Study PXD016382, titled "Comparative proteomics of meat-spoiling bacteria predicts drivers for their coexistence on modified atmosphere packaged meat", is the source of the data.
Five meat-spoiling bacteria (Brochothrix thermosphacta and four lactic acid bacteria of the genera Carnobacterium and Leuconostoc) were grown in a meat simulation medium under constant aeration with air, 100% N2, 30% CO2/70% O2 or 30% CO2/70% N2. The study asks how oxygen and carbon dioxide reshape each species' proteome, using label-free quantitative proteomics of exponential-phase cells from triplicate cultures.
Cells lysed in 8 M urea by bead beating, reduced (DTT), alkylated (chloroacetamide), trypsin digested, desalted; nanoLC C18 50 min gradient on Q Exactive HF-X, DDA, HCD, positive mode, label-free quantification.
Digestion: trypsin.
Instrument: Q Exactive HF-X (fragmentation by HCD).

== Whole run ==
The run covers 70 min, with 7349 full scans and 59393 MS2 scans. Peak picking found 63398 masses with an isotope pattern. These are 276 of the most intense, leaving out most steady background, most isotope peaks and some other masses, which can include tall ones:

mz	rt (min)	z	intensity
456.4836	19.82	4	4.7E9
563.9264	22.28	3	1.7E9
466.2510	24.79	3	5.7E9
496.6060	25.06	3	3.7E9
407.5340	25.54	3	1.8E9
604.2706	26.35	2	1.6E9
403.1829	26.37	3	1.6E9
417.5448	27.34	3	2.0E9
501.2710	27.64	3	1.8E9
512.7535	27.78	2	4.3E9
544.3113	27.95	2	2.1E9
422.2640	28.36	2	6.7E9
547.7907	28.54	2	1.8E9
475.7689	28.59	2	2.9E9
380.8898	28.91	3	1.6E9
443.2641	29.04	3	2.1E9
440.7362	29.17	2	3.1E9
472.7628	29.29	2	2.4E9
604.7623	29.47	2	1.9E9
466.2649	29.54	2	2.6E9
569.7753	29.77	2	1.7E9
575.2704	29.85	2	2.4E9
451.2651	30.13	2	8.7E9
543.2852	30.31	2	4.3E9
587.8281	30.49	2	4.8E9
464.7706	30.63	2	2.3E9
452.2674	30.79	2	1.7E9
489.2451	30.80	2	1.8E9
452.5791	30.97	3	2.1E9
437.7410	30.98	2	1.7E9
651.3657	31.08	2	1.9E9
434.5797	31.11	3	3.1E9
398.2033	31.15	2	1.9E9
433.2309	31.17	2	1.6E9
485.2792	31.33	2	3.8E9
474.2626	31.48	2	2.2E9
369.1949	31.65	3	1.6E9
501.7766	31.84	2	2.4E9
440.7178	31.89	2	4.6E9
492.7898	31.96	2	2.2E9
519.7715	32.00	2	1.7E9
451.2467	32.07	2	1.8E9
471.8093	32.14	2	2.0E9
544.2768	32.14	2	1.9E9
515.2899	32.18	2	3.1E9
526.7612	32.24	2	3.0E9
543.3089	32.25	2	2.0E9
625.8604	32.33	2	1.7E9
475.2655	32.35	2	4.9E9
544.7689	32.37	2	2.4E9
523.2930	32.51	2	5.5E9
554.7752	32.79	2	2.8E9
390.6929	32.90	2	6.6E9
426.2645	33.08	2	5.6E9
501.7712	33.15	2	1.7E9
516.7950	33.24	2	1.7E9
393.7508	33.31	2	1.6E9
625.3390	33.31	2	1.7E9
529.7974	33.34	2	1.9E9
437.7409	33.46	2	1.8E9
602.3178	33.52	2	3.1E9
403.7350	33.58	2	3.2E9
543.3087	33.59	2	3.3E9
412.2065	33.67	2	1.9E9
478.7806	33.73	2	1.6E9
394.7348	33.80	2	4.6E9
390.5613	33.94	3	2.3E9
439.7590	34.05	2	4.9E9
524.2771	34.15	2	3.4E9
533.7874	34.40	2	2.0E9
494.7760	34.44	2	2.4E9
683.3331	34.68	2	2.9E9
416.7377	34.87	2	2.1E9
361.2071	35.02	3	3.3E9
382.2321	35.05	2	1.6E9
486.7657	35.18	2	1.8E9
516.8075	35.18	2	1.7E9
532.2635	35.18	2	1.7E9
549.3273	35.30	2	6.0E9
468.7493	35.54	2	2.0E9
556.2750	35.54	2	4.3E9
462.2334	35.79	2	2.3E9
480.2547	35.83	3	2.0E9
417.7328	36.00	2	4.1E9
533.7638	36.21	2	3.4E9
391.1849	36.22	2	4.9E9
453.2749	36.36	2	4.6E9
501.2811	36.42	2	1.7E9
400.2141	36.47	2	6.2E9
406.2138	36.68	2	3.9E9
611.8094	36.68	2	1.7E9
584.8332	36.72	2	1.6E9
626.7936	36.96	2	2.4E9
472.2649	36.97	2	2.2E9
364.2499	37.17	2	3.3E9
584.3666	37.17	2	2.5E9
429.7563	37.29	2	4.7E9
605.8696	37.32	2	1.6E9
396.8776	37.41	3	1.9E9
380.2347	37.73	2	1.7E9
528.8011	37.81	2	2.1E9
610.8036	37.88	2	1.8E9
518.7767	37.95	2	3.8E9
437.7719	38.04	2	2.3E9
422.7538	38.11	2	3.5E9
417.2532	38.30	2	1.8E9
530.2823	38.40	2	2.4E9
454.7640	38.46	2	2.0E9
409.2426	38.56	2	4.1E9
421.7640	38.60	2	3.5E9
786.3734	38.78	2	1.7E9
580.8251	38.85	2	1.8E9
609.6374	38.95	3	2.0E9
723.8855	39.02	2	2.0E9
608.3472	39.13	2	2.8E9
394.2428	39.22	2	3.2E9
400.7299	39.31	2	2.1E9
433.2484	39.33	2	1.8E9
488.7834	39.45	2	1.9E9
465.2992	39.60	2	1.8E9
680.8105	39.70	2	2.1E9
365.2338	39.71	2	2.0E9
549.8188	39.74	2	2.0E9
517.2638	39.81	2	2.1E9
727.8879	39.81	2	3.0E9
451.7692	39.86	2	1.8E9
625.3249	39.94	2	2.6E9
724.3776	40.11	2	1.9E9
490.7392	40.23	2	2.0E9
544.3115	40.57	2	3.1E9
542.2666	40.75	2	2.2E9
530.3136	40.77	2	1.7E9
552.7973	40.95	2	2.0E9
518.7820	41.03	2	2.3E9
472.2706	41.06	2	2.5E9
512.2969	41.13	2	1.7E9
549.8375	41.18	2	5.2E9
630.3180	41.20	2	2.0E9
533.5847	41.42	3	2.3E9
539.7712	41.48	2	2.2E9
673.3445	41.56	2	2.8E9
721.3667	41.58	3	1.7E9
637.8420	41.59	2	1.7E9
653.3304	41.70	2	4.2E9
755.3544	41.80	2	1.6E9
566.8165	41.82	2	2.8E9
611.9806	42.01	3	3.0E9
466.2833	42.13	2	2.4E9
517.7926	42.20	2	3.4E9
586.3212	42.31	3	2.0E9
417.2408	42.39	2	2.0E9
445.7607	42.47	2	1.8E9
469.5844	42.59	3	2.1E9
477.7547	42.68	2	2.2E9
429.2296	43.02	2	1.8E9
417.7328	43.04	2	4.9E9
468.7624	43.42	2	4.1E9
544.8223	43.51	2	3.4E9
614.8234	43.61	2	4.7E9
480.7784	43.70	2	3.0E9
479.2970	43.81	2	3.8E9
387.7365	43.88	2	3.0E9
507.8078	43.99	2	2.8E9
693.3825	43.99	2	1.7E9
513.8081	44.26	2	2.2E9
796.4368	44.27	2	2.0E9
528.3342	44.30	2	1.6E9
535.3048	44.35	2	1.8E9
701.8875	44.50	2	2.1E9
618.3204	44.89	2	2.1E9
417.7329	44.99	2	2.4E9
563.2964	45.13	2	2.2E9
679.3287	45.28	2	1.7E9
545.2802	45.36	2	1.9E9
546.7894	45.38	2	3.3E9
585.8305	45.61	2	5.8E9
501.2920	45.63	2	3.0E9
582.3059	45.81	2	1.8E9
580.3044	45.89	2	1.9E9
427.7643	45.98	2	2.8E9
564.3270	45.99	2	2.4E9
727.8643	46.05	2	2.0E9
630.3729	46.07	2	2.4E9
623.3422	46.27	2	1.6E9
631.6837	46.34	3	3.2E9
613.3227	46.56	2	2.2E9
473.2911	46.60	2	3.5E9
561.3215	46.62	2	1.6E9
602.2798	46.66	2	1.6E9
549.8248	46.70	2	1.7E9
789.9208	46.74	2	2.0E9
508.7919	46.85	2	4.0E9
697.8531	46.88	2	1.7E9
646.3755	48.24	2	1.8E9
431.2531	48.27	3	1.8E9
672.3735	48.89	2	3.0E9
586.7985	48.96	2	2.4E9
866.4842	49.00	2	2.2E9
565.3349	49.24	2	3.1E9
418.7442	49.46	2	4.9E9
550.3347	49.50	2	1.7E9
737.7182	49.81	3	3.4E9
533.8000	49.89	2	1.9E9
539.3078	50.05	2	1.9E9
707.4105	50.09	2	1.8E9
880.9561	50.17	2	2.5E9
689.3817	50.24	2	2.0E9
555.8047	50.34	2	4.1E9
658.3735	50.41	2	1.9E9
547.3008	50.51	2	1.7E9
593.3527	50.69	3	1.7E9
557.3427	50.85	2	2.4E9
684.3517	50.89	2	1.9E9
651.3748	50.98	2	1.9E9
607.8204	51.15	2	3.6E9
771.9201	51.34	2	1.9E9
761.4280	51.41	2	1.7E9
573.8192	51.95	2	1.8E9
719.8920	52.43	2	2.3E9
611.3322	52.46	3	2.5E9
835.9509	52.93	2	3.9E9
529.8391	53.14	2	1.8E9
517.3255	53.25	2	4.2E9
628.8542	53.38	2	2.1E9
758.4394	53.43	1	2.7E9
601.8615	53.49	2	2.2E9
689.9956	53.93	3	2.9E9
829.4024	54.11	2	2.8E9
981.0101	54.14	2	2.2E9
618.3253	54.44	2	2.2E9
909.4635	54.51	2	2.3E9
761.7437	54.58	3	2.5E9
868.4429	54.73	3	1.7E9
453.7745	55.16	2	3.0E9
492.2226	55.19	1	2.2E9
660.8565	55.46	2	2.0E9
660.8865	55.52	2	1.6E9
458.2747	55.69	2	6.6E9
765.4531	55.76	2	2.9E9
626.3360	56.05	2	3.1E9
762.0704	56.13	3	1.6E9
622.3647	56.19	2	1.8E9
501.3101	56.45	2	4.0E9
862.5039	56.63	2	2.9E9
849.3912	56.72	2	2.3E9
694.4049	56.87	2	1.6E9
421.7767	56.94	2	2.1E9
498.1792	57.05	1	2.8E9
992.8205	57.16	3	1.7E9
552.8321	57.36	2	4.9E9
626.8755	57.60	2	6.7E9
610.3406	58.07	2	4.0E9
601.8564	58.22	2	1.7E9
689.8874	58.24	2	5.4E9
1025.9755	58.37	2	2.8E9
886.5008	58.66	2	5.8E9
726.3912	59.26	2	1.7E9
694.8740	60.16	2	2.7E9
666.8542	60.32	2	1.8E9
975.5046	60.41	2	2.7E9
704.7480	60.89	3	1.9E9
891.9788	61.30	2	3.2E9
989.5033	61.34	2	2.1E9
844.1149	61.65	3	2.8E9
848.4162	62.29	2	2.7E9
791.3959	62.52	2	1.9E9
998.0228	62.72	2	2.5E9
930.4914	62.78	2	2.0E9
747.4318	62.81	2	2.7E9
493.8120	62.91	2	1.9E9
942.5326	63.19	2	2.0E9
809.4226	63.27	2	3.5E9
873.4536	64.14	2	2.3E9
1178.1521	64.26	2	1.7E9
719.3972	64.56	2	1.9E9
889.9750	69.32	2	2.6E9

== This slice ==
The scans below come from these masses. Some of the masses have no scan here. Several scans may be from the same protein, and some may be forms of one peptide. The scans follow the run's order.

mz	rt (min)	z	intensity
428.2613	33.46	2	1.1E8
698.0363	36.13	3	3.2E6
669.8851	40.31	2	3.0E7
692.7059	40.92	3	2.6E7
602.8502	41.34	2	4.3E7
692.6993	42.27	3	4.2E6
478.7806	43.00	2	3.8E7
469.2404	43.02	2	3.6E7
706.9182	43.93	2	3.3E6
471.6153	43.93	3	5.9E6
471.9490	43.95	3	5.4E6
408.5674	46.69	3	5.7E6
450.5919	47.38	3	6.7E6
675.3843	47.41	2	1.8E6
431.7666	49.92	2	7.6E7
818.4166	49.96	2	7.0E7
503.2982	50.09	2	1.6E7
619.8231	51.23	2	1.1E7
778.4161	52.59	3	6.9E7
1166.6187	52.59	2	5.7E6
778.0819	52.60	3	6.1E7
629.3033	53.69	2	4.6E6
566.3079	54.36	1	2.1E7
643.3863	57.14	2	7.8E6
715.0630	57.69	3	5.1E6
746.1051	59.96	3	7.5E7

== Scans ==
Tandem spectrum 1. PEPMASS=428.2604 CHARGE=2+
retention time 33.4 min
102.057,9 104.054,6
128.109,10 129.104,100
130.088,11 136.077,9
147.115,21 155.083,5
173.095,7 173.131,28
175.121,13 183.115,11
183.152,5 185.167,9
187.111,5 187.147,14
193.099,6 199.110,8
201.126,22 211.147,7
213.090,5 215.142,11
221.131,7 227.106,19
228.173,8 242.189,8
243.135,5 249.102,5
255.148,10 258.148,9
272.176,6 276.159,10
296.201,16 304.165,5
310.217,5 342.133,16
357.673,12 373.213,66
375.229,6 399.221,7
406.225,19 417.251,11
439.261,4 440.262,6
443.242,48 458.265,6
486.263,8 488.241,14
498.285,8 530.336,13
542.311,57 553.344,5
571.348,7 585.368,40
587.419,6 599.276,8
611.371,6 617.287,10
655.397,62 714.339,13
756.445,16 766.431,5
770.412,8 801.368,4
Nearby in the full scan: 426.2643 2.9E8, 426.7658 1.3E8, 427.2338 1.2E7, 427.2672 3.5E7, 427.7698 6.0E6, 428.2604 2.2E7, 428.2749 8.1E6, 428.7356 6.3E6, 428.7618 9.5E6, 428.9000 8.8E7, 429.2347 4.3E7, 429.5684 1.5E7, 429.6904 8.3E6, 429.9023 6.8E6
Best match: VTLVGNPR
P(correct): 0.99
Interpreted peaks:
y1: 175.121
y2: 272.176
y4: 443.242
y5: 542.311
y6: 655.397
y7: 756.445
b2: 201.126
y2-NH3: 255.148
b2-H2O: 183.115
b3-H2O: 296.201
a2: 173.131
Probably mixed in: IKIESPEDPEK (3+, m/z 428.90): y1 147.115, b2 242.189, y2 276.159, y3 373.213, y4 488.241, b5 571.348, y5 617.287, y6 714.339, y7 801.368

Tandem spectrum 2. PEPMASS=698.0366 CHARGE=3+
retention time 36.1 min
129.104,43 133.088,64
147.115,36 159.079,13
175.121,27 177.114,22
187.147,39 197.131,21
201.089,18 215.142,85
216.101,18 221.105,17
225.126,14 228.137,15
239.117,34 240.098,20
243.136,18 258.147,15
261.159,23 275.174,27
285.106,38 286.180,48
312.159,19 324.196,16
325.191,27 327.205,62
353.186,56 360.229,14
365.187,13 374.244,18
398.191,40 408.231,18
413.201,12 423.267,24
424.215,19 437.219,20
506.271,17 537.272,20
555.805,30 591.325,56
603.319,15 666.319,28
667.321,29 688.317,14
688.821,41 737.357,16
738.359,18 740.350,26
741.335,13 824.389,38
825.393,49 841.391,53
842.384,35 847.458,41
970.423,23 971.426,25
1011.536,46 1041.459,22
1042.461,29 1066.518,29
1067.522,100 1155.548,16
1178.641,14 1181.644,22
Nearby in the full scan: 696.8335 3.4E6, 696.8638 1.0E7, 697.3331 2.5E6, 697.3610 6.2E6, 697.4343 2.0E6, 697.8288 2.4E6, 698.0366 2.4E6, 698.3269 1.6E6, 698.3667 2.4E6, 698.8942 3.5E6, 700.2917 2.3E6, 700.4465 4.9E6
Best match: M[Oxidation]HIPTVIHEQNSVAGVTNK as its M+1 isotope
P(correct): 0.50
Interpreted peaks:
y1: 147.115
y2: 261.159
y16²⁺: 847.458
b2: 285.106
b3: 398.191
y1-H2O: 129.104
b2-CH4SO: 221.105

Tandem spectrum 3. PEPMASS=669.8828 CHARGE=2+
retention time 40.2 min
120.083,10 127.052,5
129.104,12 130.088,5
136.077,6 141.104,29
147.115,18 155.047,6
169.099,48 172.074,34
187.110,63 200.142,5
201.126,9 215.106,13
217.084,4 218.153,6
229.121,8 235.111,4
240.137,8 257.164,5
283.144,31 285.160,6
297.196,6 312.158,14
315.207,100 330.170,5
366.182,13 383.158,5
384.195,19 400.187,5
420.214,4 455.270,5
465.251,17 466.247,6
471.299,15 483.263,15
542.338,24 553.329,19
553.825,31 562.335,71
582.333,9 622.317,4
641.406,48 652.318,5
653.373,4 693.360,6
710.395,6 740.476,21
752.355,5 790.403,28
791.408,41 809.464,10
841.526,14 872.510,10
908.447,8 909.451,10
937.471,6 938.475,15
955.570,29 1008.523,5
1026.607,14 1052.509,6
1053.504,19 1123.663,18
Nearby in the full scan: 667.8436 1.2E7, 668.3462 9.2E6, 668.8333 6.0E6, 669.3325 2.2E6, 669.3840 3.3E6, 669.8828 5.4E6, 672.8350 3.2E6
Best match: DVPANTVVAGVPAK as its M+1 isotope
P(correct): 0.99
Interpreted peaks:
y1: 147.115
y2: 218.153
y3: 315.207
y5: 471.299
y6: 542.338
y7: 641.406
y8: 740.476
y9: 841.526
y10: 955.570
y11: 1026.607
y12: 1123.663
y12²⁺: 562.335
b2: 215.106
b3: 312.158
y1-H2O: 129.104
y1-NH3: 130.088
y2-H2O: 200.142
y2-NH3: 201.126
y3-H2O: 297.196
y12-H2O²⁺: 553.329
y12-NH3²⁺: 553.825
a2: 187.110
internal PA-CO: 141.104
internal PA: 169.099
internal PAN: 283.144
internal PANT: 384.195
internal PANTV: 483.263
internal PANTVV: 582.333

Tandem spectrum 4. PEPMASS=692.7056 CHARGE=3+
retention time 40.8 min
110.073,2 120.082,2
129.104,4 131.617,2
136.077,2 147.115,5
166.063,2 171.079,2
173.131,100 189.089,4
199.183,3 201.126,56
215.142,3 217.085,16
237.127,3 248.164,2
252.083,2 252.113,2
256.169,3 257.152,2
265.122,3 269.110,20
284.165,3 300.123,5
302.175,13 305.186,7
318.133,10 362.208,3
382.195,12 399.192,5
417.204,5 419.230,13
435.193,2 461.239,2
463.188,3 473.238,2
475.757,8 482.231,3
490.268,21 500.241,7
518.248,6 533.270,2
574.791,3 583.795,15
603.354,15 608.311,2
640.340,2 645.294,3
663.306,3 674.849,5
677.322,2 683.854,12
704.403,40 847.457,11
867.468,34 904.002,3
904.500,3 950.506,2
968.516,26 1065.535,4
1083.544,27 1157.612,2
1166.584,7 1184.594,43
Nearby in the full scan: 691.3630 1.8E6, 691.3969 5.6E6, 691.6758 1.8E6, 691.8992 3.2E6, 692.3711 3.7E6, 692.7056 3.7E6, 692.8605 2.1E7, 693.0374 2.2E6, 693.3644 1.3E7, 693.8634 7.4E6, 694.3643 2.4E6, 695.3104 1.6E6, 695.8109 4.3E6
Best match: MHIPTVIHEQNSVAGVTNK as its M+1 isotope
P(correct): 0.60
Interpreted peaks:
y1: 147.115
y3: 362.208
y16²⁺: 847.457
y17²⁺: 904.002
b2: 269.110
b3: 382.195
y1-H2O: 129.104
b4-H2O: 461.239
immonium H: 110.073
y17²⁺ 13C: 904.500

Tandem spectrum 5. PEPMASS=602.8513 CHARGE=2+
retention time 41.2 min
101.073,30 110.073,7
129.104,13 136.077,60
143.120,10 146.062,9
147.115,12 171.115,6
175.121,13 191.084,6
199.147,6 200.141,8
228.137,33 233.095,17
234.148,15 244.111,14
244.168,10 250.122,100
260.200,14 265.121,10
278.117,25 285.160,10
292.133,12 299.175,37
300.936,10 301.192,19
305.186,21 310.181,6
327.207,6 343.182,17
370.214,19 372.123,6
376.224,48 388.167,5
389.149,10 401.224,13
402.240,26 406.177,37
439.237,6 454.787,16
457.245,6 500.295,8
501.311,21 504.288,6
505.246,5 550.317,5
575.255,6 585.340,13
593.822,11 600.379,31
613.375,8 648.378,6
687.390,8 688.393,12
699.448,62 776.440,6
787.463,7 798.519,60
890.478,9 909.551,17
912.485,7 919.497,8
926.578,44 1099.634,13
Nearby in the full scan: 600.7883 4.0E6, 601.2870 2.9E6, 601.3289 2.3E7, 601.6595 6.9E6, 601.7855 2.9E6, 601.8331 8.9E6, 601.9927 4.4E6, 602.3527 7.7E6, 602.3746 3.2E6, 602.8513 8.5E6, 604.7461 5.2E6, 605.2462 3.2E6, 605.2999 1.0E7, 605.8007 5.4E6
Best match: NYQVVVVTGPK as its M+1 isotope
P(correct): 0.99
Interpreted peaks:
y1: 147.115
y2: 244.168
y3: 301.192
y4: 402.240
y5: 501.311
y6: 600.379
y7: 699.448
y8: 798.519
y9: 926.578
b2: 278.117
b3: 406.177
b4: 505.246
y1-H2O: 129.104
y9-NH3: 909.551
y9-H2O²⁺: 454.787
b3-H2O: 388.167
b3-NH3: 389.149
a2: 250.122
internal VV: 199.147
internal QV-CO: 200.141
internal QV: 228.137
internal YQ: 292.133
internal QVV: 327.207
immonium Q: 101.073
immonium Y: 136.077

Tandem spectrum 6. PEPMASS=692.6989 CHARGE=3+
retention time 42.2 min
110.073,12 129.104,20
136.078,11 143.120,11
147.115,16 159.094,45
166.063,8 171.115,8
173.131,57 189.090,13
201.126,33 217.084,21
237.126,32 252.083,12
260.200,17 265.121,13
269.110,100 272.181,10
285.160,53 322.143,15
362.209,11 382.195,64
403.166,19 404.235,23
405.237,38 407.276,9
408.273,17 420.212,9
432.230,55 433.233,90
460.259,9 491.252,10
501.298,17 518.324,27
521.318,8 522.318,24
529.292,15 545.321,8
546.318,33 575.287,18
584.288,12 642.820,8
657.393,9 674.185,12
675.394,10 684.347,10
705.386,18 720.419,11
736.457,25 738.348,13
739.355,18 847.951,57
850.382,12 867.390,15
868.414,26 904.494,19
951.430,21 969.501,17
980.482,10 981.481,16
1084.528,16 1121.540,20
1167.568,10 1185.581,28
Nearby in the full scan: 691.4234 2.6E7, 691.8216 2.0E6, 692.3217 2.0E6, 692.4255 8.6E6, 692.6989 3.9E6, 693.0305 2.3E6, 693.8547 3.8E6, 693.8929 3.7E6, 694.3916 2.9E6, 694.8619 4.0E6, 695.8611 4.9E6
Best match: MHIPTVIHEQN[Deamidated]SVAGVTNK
P(correct): 0.55
Other candidates: MHIPTVIHEQ[Deamidated]NSVAGVTNK (0.15)
Localization is not certain.
Interpreted peaks (top candidate):
y1: 147.115
y3: 362.209
y12²⁺: 642.820
y16²⁺: 847.951
y17²⁺: 904.494
b2: 269.110
b3: 382.195
y1-H2O: 129.104
immonium H: 110.073

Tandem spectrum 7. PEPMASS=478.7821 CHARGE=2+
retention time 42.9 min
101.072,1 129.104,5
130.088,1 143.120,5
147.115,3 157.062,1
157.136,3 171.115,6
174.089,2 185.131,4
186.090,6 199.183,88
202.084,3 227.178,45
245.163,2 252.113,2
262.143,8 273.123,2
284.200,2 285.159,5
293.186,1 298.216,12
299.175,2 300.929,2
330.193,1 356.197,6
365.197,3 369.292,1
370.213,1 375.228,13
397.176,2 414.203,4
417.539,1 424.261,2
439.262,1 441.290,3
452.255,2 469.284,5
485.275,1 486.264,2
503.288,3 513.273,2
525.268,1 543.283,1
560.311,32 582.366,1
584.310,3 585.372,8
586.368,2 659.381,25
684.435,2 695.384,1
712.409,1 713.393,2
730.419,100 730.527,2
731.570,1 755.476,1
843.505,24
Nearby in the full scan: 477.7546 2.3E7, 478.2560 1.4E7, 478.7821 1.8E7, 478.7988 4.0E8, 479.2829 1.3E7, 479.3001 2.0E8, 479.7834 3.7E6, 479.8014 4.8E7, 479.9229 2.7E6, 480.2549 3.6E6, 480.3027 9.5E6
Best match: NSAVPLLDK
P(correct): 0.85
Interpreted peaks:
y1: 147.115
y2: 262.143
y3: 375.228
y5: 585.372
y5²⁺: 293.186
y6: 684.435
y7: 755.476
b2: 202.084
b3: 273.123
y1-H2O: 129.104
y1-NH3: 130.088
a2: 174.089
Probably mixed in: ILAVGQLDK (2+, m/z 478.80): b2 227.178, b3 298.216, y4 503.288, y5 560.311, b6 582.366, y6 659.381, y7 730.419, y8 843.505

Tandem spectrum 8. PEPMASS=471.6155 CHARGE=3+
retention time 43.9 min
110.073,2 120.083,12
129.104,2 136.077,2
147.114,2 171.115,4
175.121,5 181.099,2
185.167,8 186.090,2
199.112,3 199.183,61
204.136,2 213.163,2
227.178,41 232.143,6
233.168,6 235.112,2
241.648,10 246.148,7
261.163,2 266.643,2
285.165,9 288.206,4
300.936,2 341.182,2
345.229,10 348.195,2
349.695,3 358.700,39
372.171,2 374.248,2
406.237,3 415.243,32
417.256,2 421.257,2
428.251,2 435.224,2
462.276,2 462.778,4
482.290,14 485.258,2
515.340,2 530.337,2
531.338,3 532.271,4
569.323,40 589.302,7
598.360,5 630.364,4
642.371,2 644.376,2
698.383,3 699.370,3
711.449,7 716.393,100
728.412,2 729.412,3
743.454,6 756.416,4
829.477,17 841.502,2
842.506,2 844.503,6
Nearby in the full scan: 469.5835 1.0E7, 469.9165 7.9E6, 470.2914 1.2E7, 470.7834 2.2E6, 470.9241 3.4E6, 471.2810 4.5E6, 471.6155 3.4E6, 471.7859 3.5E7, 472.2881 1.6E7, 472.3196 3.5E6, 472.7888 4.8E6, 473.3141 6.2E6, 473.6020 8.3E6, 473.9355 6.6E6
Best match: KGEIIGLIGPSGSGK
P(correct): 0.90
Interpreted peaks:
y1: 147.114
y2: 204.136
y4: 348.195
y5: 435.224
y6: 532.271
y6²⁺: 266.643
y7: 589.302
b4: 428.251
b6: 598.360
b7: 711.449
y1-H2O: 129.104

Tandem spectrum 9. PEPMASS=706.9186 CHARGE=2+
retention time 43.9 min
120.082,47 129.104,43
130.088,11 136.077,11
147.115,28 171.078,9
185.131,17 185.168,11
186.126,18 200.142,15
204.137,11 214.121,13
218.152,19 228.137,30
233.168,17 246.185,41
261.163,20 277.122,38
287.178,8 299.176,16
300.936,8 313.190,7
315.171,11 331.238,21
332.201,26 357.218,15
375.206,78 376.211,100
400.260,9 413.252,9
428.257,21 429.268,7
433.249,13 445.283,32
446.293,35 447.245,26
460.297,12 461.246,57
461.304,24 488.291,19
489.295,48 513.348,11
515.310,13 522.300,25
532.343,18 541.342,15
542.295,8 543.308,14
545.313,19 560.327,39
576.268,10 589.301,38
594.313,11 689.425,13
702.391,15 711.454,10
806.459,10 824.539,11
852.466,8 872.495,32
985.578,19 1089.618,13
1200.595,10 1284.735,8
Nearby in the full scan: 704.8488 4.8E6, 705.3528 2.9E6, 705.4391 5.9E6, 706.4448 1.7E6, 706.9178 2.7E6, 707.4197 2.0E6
The same neutral mass as scan 8, in a different charge state and at about the same time. Shared peaks include scan 8's b4, b7, y1, y2 and y7.
Best match: KGEIIGLIGPSGSGK
P(correct): 0.99
Interpreted peaks:
y1: 147.115
y2: 204.137
y7: 589.301
y8: 702.391
y10: 872.495
y11: 985.578
y14: 1284.735
b2: 186.126
b3: 315.171
b4: 428.257
b5: 541.342
b7: 711.454
b8: 824.539
y1-H2O: 129.104
y1-NH3: 130.088
a3: 287.178
a4: 400.260
a5: 513.348

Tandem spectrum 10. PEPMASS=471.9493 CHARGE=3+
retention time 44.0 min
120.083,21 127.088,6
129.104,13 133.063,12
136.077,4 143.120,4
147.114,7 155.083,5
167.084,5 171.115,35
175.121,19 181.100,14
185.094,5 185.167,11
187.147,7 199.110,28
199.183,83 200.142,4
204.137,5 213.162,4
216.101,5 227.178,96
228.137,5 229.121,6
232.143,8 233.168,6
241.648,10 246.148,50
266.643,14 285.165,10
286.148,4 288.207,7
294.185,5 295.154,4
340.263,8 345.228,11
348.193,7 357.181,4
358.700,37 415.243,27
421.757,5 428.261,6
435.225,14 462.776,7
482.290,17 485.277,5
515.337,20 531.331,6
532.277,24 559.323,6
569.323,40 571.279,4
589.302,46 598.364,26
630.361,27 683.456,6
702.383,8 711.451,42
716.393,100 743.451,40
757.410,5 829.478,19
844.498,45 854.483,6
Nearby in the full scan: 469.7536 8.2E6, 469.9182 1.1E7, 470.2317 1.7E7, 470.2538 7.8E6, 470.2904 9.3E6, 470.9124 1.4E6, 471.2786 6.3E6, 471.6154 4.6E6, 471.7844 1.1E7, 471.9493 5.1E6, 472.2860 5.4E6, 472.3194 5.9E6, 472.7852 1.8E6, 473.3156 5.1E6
Best match: KGEIIGLIGPSGSGK as its M+1 isotope
P(correct): 0.99
Interpreted peaks:
y1: 147.114
y2: 204.137
y4: 348.193
y5: 435.225
y6: 532.277
y6²⁺: 266.643
y7: 589.302
y7²⁺: 295.154
y8: 702.383
b4: 428.261
b6: 598.364
b7: 711.451
y1-H2O: 129.104
y7-H2O²⁺: 286.148
y10-H2O: 854.483
a7: 683.456

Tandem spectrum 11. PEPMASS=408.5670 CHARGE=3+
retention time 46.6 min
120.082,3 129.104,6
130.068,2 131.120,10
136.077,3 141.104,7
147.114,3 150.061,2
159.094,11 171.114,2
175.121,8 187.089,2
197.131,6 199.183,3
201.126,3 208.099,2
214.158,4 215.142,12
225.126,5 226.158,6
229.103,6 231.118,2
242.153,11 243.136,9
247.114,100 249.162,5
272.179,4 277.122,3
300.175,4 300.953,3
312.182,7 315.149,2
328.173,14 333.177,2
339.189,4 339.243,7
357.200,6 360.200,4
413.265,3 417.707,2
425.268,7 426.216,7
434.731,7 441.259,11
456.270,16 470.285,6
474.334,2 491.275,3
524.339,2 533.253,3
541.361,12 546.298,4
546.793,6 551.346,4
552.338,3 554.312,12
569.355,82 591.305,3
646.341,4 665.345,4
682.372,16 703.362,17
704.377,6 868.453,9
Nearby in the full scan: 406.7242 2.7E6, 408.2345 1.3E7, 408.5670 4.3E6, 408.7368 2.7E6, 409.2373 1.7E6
Best match: LQIWQELHR as its M+1 isotope
P(correct): 0.99
Interpreted peaks:
y1: 175.121
y2: 312.182
y3: 425.268
y4: 554.312
y5: 682.372
y6: 868.453
y6²⁺: 434.731
y7²⁺: 491.275
b2: 242.153
y5-NH3: 665.345
y5-NH3²⁺: 333.177
y6-NH3²⁺: 426.216
y8-H2O²⁺: 546.298
y8-NH3²⁺: 546.793
b2-NH3: 225.126
a2: 214.158
immonium W: 159.094

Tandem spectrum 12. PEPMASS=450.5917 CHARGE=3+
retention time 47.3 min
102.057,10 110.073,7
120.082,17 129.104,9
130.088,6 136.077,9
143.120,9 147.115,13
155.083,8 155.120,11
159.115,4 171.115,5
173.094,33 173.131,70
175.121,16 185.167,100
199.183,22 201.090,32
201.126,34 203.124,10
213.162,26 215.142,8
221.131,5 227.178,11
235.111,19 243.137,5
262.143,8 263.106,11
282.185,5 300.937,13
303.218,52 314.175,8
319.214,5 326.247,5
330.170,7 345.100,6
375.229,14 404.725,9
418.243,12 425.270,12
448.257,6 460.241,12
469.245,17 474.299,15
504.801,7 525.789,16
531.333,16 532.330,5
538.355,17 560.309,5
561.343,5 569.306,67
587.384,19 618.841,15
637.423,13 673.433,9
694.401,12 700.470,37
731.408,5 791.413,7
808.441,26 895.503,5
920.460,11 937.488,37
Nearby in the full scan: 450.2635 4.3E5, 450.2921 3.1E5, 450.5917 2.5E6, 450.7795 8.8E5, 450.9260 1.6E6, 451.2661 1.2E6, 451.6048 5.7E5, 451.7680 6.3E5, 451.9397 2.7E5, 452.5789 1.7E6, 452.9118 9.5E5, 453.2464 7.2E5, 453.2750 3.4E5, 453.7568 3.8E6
Best match: IVSLENYLDKR
P(correct): 0.99
Interpreted peaks:
y1: 175.121
y2: 303.218
y3: 418.243
y4: 531.333
y5: 694.401
y6: 808.441
y6²⁺: 404.725
y7: 937.488
y7²⁺: 469.245
y8²⁺: 525.789
y9²⁺: 569.306
y10²⁺: 618.841
b2: 213.162
y6-NH3: 791.413
y7-NH3: 920.460
y7-H2O²⁺: 460.241
b3-H2O: 282.185
a2: 185.167
internal SL-CO: 173.131
internal SL: 201.126
internal LE-CO: 215.142
internal LE: 243.137
internal SLE: 330.170
immonium E: 102.057
immonium Y: 136.077
Probably mixed in: AELLVLDK (2+, m/z 450.78): y1 147.115, b2 201.090, y2 262.143, b3 314.175, y3 375.229, y4 474.299, y5 587.384, y6 700.470

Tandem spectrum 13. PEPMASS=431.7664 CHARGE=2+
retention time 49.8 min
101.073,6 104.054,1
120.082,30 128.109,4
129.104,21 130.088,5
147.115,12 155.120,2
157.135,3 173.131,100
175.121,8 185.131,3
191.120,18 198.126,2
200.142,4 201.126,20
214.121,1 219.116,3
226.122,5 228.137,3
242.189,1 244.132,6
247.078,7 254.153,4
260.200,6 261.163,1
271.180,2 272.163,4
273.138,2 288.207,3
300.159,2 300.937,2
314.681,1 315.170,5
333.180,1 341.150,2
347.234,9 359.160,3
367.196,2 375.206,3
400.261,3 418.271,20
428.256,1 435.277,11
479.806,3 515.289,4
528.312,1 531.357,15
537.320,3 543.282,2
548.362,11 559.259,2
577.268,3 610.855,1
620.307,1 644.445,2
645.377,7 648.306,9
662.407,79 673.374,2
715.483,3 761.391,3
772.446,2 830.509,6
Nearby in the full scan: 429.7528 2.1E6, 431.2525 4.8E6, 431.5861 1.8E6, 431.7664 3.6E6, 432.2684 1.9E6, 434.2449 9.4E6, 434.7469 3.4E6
Best match: TVNLFLR
P(correct): 0.70
Interpreted peaks:
y1: 175.121
y2: 288.207
y3: 435.277
y4: 548.362
y5: 662.407
b2: 201.126
b3: 315.170
b4: 428.256
y2-NH3: 271.180
y5-NH3: 645.377
a2: 173.131
a4: 400.261
internal NL-CO: 200.142
internal VN: 214.121
internal NL: 228.137
internal LF: 261.163
internal NLF: 375.206
immonium F: 120.082
Probably mixed in: AFDKDAIIASLK (3+, m/z 431.25): y1 147.115, b2 219.116, y2 260.200, y3 347.234, y4 418.271, y5 531.357, b5 577.268, y6 644.445, b6 648.306, y7 715.483, b7 761.391, y8 830.509

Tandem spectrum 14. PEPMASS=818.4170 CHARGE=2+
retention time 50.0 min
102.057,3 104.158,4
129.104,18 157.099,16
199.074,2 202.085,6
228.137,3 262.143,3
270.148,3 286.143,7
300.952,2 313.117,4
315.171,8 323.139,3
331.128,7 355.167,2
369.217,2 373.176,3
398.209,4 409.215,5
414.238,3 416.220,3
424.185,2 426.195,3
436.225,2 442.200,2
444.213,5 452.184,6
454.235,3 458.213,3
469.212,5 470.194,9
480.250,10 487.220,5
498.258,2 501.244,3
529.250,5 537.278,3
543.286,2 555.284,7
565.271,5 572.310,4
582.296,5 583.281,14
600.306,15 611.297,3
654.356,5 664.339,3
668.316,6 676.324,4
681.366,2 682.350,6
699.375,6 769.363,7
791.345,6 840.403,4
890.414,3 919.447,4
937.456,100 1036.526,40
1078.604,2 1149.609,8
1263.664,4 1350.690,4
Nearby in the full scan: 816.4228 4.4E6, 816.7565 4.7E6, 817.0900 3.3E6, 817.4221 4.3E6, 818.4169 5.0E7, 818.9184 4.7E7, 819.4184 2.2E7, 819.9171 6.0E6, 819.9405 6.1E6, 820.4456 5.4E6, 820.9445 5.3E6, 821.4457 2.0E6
Best match: GVESNIVPATGMAFDK
P(correct): 0.99
Interpreted peaks:
y2: 262.143
y3: 409.215
y4: 480.250
y5: 611.297
y6: 668.316
y7: 769.363
y8: 840.403
y9: 937.456
y10: 1036.526
y11: 1149.609
y12: 1263.664
y13: 1350.690
b2: 157.099
b3: 286.143
b4: 373.176
b5: 487.220
b6: 600.306
b7: 699.375
y9-H2O: 919.447
b4-H2O: 355.167
b5-H2O: 469.212
b5-NH3: 470.194
b6-H2O: 582.296
b6-NH3: 583.281
b7-H2O: 681.366
b7-NH3: 682.350
a2: 129.104
a6: 572.310
internal SN: 202.085
internal NI: 228.137
internal PAT: 270.148
internal ESN-H2O: 313.117
internal SNI: 315.171
internal ESN: 331.128
internal VPAT: 369.217
internal SNIV: 414.238
internal ESNI: 444.213
internal PATGM: 458.213
internal PATGMA: 529.250
immonium E: 102.057

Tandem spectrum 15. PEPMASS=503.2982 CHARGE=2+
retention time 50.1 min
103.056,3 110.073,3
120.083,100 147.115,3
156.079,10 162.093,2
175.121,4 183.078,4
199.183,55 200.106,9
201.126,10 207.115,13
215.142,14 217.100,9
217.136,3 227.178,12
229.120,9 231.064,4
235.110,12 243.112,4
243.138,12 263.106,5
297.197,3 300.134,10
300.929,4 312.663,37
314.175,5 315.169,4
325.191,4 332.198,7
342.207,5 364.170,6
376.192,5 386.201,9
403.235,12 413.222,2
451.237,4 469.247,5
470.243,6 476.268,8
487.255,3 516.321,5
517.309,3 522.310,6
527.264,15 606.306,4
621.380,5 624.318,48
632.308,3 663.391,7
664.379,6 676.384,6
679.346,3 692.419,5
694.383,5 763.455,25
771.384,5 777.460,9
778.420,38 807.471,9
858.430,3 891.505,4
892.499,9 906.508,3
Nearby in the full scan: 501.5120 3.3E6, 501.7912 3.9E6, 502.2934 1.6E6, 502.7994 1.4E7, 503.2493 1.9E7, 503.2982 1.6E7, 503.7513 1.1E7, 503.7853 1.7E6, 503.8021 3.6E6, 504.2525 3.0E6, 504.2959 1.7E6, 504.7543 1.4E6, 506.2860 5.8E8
Best match: LIDFIANAK as its M+1 isotope
P(correct): 0.99
Interpreted peaks:
y1: 147.115
y3: 332.198
y4: 403.235
y5: 516.321
y6: 663.391
y7: 778.420
y8: 891.505
b2: 227.178
b3: 342.207
y2-NH3: 201.126
y3-NH3: 315.169
a2: 199.183
internal ID: 229.120
internal DF-CO: 235.110
internal DF: 263.106
internal IDF: 376.192
immonium F: 120.083

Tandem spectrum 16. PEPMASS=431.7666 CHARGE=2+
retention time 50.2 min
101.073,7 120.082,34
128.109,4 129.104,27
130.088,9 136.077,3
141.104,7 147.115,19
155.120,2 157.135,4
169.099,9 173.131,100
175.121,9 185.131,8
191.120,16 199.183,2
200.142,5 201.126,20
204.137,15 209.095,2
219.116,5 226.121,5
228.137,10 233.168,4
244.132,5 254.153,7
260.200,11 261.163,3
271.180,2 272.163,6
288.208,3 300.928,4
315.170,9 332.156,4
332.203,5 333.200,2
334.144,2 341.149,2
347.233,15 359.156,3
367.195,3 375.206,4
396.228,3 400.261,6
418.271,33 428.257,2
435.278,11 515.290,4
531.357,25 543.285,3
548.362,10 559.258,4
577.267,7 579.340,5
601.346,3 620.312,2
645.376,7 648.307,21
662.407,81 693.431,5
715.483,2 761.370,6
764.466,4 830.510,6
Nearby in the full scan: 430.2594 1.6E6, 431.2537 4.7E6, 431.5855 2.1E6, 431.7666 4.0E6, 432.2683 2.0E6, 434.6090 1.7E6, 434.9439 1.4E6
Best match: TVNLFLR
P(correct): 0.70
Interpreted peaks:
y1: 175.121
y2: 288.208
y3: 435.278
y4: 548.362
y5: 662.407
b2: 201.126
b3: 315.170
b4: 428.257
y2-NH3: 271.180
y5-NH3: 645.376
a2: 173.131
a4: 400.261
internal NL-CO: 200.142
internal NL: 228.137
internal LF-CO: 233.168
internal LF: 261.163
internal NLF: 375.206
immonium F: 120.082
Probably mixed in: AFDKDAIIASLK (3+, m/z 431.25): y1 147.115, b2 219.116, y2 260.200, b3 334.144, y3 347.233, y4 418.271, y5 531.357, b5 577.267, b6 648.307, y7 715.483, y8 830.510

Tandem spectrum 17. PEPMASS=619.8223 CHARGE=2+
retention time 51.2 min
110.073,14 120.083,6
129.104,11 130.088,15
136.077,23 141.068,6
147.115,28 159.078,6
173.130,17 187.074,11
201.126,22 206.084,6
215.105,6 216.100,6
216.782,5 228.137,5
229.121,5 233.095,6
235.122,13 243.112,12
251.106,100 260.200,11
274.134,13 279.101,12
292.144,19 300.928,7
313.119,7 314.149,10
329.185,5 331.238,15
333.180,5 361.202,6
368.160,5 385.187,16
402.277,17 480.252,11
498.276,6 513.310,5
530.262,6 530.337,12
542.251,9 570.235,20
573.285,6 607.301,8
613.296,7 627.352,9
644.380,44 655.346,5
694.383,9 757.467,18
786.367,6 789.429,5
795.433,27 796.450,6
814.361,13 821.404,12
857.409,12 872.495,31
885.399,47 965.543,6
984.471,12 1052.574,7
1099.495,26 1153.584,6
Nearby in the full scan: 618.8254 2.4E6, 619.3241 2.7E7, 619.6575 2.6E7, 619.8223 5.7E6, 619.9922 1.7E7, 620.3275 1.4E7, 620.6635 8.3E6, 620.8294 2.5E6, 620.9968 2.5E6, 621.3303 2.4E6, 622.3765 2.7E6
Best match: ADSGLTTIFGEK
P(correct): 0.99
Interpreted peaks:
y1: 147.115
y3: 333.180
y4: 480.252
y6: 694.383
y7: 795.433
y9: 965.543
y10: 1052.574
b2: 187.074
y1-H2O: 129.104
y1-NH3: 130.088
b4-H2O: 313.119
a2: 159.078
immonium F: 120.083

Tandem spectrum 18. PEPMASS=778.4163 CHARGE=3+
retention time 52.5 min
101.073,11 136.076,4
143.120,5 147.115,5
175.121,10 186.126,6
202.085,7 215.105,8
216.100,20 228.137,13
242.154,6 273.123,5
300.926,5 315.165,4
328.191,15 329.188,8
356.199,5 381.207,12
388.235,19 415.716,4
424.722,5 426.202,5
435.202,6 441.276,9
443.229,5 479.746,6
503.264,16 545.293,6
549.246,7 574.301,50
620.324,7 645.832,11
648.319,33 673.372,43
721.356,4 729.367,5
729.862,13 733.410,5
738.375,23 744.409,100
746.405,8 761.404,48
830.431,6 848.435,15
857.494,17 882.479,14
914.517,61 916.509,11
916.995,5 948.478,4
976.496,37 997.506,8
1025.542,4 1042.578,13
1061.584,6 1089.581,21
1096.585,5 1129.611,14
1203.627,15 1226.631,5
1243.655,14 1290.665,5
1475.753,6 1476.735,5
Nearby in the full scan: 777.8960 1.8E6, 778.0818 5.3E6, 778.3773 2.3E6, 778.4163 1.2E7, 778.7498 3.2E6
Best match: RYDNVLSQLNSQGIAVADNVR as its M+1 isotope
P(correct): 0.99
Interpreted peaks:
y1: 175.121
y3: 388.235
y4: 503.264
y5: 574.301
y6: 673.372
y7: 744.409
y8: 857.494
y9: 914.517
y10: 1042.578
y11: 1129.611
y12: 1243.655
b3: 435.202
b4: 549.246
b5: 648.319
b6: 761.404
b6²⁺: 381.207
b7: 848.435
b7²⁺: 424.722
b8: 976.496
b9: 1089.581
b9²⁺: 545.293
b10: 1203.627
b11: 1290.665
b11²⁺: 645.832
b13: 1475.753
b13²⁺: 738.375
b15²⁺: 830.431
y10-NH3: 1025.542
y12-NH3: 1226.631
b7-H2O²⁺: 415.716
b8-H2O²⁺: 479.746
b13-H2O²⁺: 729.367
b13-NH3²⁺: 729.862
a5: 620.324
a6: 733.410
a9: 1061.584
internal NS: 202.085
internal SQ: 216.100
internal LN: 228.137
internal QL: 242.154
internal SQG: 273.123
internal LSQ: 329.188
internal QLN: 356.199
internal SQLN: 443.229
immonium Q: 101.073
immonium Y: 136.076

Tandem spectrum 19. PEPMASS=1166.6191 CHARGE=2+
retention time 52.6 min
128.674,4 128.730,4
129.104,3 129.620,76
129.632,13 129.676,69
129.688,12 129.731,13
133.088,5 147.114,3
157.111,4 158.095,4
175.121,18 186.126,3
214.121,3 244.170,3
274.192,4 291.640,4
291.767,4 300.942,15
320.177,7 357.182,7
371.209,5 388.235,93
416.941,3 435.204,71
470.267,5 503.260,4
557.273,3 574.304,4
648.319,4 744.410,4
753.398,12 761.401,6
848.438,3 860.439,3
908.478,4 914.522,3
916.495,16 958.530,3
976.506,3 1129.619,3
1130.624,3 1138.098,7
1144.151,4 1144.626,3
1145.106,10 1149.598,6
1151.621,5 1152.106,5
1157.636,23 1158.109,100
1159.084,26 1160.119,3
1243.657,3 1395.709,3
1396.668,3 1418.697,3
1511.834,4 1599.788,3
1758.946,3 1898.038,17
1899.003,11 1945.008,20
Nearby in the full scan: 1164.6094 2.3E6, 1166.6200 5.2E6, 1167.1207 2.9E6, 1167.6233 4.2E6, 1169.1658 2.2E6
Best match: RYDNVLSQLNSQGIAVADNVR
P(correct): 0.99
Interpreted peaks:
y1: 175.121
y2: 274.192
y3: 388.235
y4: 503.260
y5: 574.304
y7: 744.410
y9: 914.522
y11: 1129.619
y12: 1243.657
y18: 1898.038
b2: 320.177
b3: 435.204
b5: 648.319
b6: 761.401
b7: 848.438
b8: 976.506
b16: 1758.946
b18: 1945.008
y1-H2O: 157.111
y1-NH3: 158.095
y3-NH3: 371.209
y5-NH3: 557.273
precursor-NH3²⁺: 1158.109
internal NV-CO: 186.126
internal NV: 214.121
internal AVAD: 357.182
y11 13C: 1130.624

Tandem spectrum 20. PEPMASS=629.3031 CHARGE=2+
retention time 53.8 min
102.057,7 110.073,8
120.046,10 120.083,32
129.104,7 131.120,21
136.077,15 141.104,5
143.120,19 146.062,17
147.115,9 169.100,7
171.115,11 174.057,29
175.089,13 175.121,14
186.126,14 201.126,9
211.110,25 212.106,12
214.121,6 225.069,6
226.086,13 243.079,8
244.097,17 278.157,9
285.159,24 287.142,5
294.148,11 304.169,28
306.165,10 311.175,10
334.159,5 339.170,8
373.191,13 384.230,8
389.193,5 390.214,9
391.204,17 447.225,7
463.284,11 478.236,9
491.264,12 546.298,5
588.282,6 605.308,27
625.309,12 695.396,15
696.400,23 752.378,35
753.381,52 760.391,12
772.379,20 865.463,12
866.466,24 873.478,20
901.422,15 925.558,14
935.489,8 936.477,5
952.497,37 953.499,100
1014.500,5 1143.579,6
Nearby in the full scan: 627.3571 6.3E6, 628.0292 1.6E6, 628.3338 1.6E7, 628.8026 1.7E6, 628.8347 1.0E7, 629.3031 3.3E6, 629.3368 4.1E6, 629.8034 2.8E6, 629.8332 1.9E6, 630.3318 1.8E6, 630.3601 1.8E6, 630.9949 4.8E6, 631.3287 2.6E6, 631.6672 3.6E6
Best match: ENIEFFAEMK
P(correct): 0.99
Interpreted peaks:
y1: 147.115
y2: 278.157
y4: 478.236
y5: 625.309
y6: 772.379
y7: 901.422
y8: 1014.500
b2: 244.097
y1-H2O: 129.104
y3-H2O: 389.193
b2-H2O: 226.086
b3-H2O: 339.170
a1: 102.057
immonium F: 120.083
Probably mixed in: GINVLDVVNADK (2+, m/z 628.85): b2 171.115, b3 285.159, b4 384.230, y4 447.225, y5 546.298, y7 760.391, y8 873.478

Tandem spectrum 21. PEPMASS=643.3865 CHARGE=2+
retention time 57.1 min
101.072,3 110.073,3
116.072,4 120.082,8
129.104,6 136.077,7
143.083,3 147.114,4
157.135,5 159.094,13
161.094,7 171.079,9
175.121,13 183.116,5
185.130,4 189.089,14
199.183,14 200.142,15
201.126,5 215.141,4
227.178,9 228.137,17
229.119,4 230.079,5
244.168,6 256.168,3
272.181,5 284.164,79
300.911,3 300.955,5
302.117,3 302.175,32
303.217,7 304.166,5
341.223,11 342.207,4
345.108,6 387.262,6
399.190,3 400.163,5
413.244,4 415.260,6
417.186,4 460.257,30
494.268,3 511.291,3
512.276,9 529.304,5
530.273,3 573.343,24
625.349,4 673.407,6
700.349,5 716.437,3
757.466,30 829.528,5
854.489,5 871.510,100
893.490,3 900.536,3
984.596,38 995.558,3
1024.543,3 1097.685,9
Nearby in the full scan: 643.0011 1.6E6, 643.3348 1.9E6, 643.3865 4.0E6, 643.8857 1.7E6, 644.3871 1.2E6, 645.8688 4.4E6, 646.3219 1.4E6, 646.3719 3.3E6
Best match: STLINIALGVER
P(correct): 0.99
Interpreted peaks:
y1: 175.121
y2: 304.166
y4: 460.257
y5: 573.343
y7: 757.466
y8: 871.510
y9: 984.596
y10: 1097.685
b2: 189.089
b3: 302.175
b4: 415.260
b5: 529.304
y8-NH3: 854.489
b2-H2O: 171.079
b3-H2O: 284.164
b5-H2O: 511.291
b5-NH3: 512.276
a2: 161.094
a4: 387.262
internal IA-CO: 157.135
internal IA: 185.130
internal LI-CO: 199.183
internal IN-CO: 200.142
internal VE-CO: 201.126
internal TL: 215.141
internal LI: 227.178
internal IN: 228.137
internal VE: 229.119
internal LIN: 341.223

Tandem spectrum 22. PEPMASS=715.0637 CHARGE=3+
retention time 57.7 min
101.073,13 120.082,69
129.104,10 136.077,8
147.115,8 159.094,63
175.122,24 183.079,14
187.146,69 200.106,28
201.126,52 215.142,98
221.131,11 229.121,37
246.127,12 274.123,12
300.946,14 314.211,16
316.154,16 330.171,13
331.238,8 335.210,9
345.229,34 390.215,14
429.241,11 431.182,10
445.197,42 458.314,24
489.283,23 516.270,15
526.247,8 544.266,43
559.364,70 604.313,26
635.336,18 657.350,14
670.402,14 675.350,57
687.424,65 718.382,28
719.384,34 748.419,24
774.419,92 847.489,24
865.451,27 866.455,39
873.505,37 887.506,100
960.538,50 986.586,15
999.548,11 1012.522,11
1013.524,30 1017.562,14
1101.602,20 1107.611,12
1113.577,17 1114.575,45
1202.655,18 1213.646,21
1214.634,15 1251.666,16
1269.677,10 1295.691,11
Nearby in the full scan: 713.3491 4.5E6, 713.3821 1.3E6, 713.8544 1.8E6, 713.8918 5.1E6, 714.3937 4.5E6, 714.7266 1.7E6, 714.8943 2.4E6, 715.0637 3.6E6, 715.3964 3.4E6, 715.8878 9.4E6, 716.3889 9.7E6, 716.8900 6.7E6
Best match: AQQVAHIVSTFSWQTLGLR as its M+1 isotope
P(correct): 0.99
Interpreted peaks:
y1: 175.122
y3: 345.229
y4: 458.314
y5: 559.364
y6: 687.424
y7: 873.505
y8: 960.538
y9: 1107.611
y11: 1295.691
b2: 200.106
b6: 635.336
b7: 748.419
b8: 847.489
b12: 1269.677
y6-NH3: 670.402
y6-H2O²⁺: 335.210
b2-NH3: 183.079
b10-H2O: 1017.562
b12-H2O: 1251.666
b13-H2O²⁺: 719.384
immonium Q: 101.073
immonium F: 120.082
immonium W: 159.094

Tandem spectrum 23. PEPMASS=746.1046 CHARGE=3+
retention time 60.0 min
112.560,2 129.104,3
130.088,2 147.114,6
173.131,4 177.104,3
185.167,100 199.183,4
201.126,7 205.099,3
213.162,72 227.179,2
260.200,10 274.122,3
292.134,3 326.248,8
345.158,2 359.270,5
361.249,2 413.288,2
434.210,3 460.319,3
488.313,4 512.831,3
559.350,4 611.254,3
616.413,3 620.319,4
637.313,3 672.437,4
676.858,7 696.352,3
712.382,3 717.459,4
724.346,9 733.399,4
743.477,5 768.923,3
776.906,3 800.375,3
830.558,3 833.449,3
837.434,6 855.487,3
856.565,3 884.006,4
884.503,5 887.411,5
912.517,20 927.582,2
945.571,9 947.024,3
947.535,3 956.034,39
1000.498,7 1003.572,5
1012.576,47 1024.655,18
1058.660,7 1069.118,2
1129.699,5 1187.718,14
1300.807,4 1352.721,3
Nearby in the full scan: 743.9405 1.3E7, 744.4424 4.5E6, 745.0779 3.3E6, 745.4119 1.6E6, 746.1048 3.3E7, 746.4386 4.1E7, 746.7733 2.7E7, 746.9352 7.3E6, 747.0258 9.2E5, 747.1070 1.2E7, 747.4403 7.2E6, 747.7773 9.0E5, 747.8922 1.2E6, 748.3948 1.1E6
Best match: VILSGGGTGGHIYPALALAEVIK
P(correct): 0.99
Interpreted peaks:
y1: 147.114
y2: 260.200
y3: 359.270
y4: 488.313
y5: 559.350
y6: 672.437
y7: 743.477
y8: 856.565
y10: 1024.655
y10²⁺: 512.831
y11: 1187.718
y12: 1300.807
y17²⁺: 855.487
y18²⁺: 884.006
y19²⁺: 912.517
y20²⁺: 956.034
y21²⁺: 1012.576
y22²⁺: 1069.118
b2: 213.162
b3: 326.248
y1-H2O: 129.104
y1-NH3: 130.088
y20-H2O²⁺: 947.024
y21-H2O²⁺: 1003.572
a2: 185.167
internal LS-CO: 173.131
internal IL-CO: 199.183
internal LS: 201.126
internal IL: 227.179
y18²⁺ 13C: 884.503

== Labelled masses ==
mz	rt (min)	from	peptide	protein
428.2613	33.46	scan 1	VTLVGNPR	murG
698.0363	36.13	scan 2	M[Oxidation]HIPTVIHEQNSVAGVTNK as its M+1 isotope (uncertain)	murG, if the peptide is right
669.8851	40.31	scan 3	DVPANTVVAGVPAK as its M+1 isotope	dapH
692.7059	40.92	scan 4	MHIPTVIHEQNSVAGVTNK as its M+1 isotope (uncertain)	murG, if the peptide is right
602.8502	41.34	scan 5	NYQVVVVTGPK as its M+1 isotope	murG
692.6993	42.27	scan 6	MHIPTVIHEQN[Deamidated]SVAGVTNK (uncertain)	murG, if the peptide is right
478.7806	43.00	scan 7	NSAVPLLDK	dapH
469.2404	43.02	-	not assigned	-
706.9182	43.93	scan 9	KGEIIGLIGPSGSGK	ABC transporter ATP-binding protein (A0A9Q3SYL1)
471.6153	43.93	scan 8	KGEIIGLIGPSGSGK	ABC transporter ATP-binding protein (A0A9Q3SYL1)
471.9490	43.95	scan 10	KGEIIGLIGPSGSGK as its M+1 isotope	ABC transporter ATP-binding protein (A0A9Q3SYL1)
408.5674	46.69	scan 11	LQIWQELHR as its M+1 isotope	ABC transporter ATP-binding protein (A0A9Q3SYL1)
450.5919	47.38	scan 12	IVSLENYLDKR	ABC transporter ATP-binding protein (A0A9Q3SYL1)
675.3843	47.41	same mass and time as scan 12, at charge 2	IVSLENYLDKR	ABC transporter ATP-binding protein (A0A9Q3SYL1)
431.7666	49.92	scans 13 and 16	TVNLFLR (uncertain)	murG, if the peptide is right
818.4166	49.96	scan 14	GVESNIVPATGMAFDK	murG
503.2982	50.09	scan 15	LIDFIANAK as its M+1 isotope	dapH
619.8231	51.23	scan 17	ADSGLTTIFGEK	ABC transporter ATP-binding protein (A0A9Q3SYL1)
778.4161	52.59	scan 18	RYDNVLSQLNSQGIAVADNVR as its M+1 isotope	murG
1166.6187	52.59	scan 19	RYDNVLSQLNSQGIAVADNVR	murG
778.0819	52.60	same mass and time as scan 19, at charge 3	RYDNVLSQLNSQGIAVADNVR	murG
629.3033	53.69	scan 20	ENIEFFAEMK	ABC transporter ATP-binding protein (A0A9Q3SYL1)
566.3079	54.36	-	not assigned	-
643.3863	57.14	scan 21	STLINIALGVER	ABC transporter ATP-binding protein (A0A9Q3SYL1)
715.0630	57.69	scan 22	AQQVAHIVSTFSWQTLGLR as its M+1 isotope	murG
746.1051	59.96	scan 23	VILSGGGTGGHIYPALALAEVIK	murG

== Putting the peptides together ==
- Scans 1, 5, 14, 18, 19, 22 and 23: 6 peptides of UDP-N-acetylglucosamine--N-acetylmuramyl-(pentapeptide) pyrophosphoryl-undecaprenol N-acetylglucosamine transferase (murG, A0A9Q3SWR2). These scans cover residues 3-25, 41-56, 157-183 and 216-247 of its 369 residues. Scans 2, 4, 6, 13 and 16 may belong here too.
- Scans 3, 7 and 15: 3 peptides of 2,3,4,5-tetrahydropyridine-2,6-dicarboxylate N-acetyltransferase (dapH, A0ABM9V2E2). These scans cover residues 11-19, 78-86 and 200-213 of its 235 residues.
- Scans 8, 9, 10, 11, 12, 17, 20 and 21: 6 peptides of ABC transporter ATP-binding protein (C122C_1790, A0A9Q3SYL1). These scans cover residues 29-67, 94-103, 120-130 and 170-178 of its 240 residues.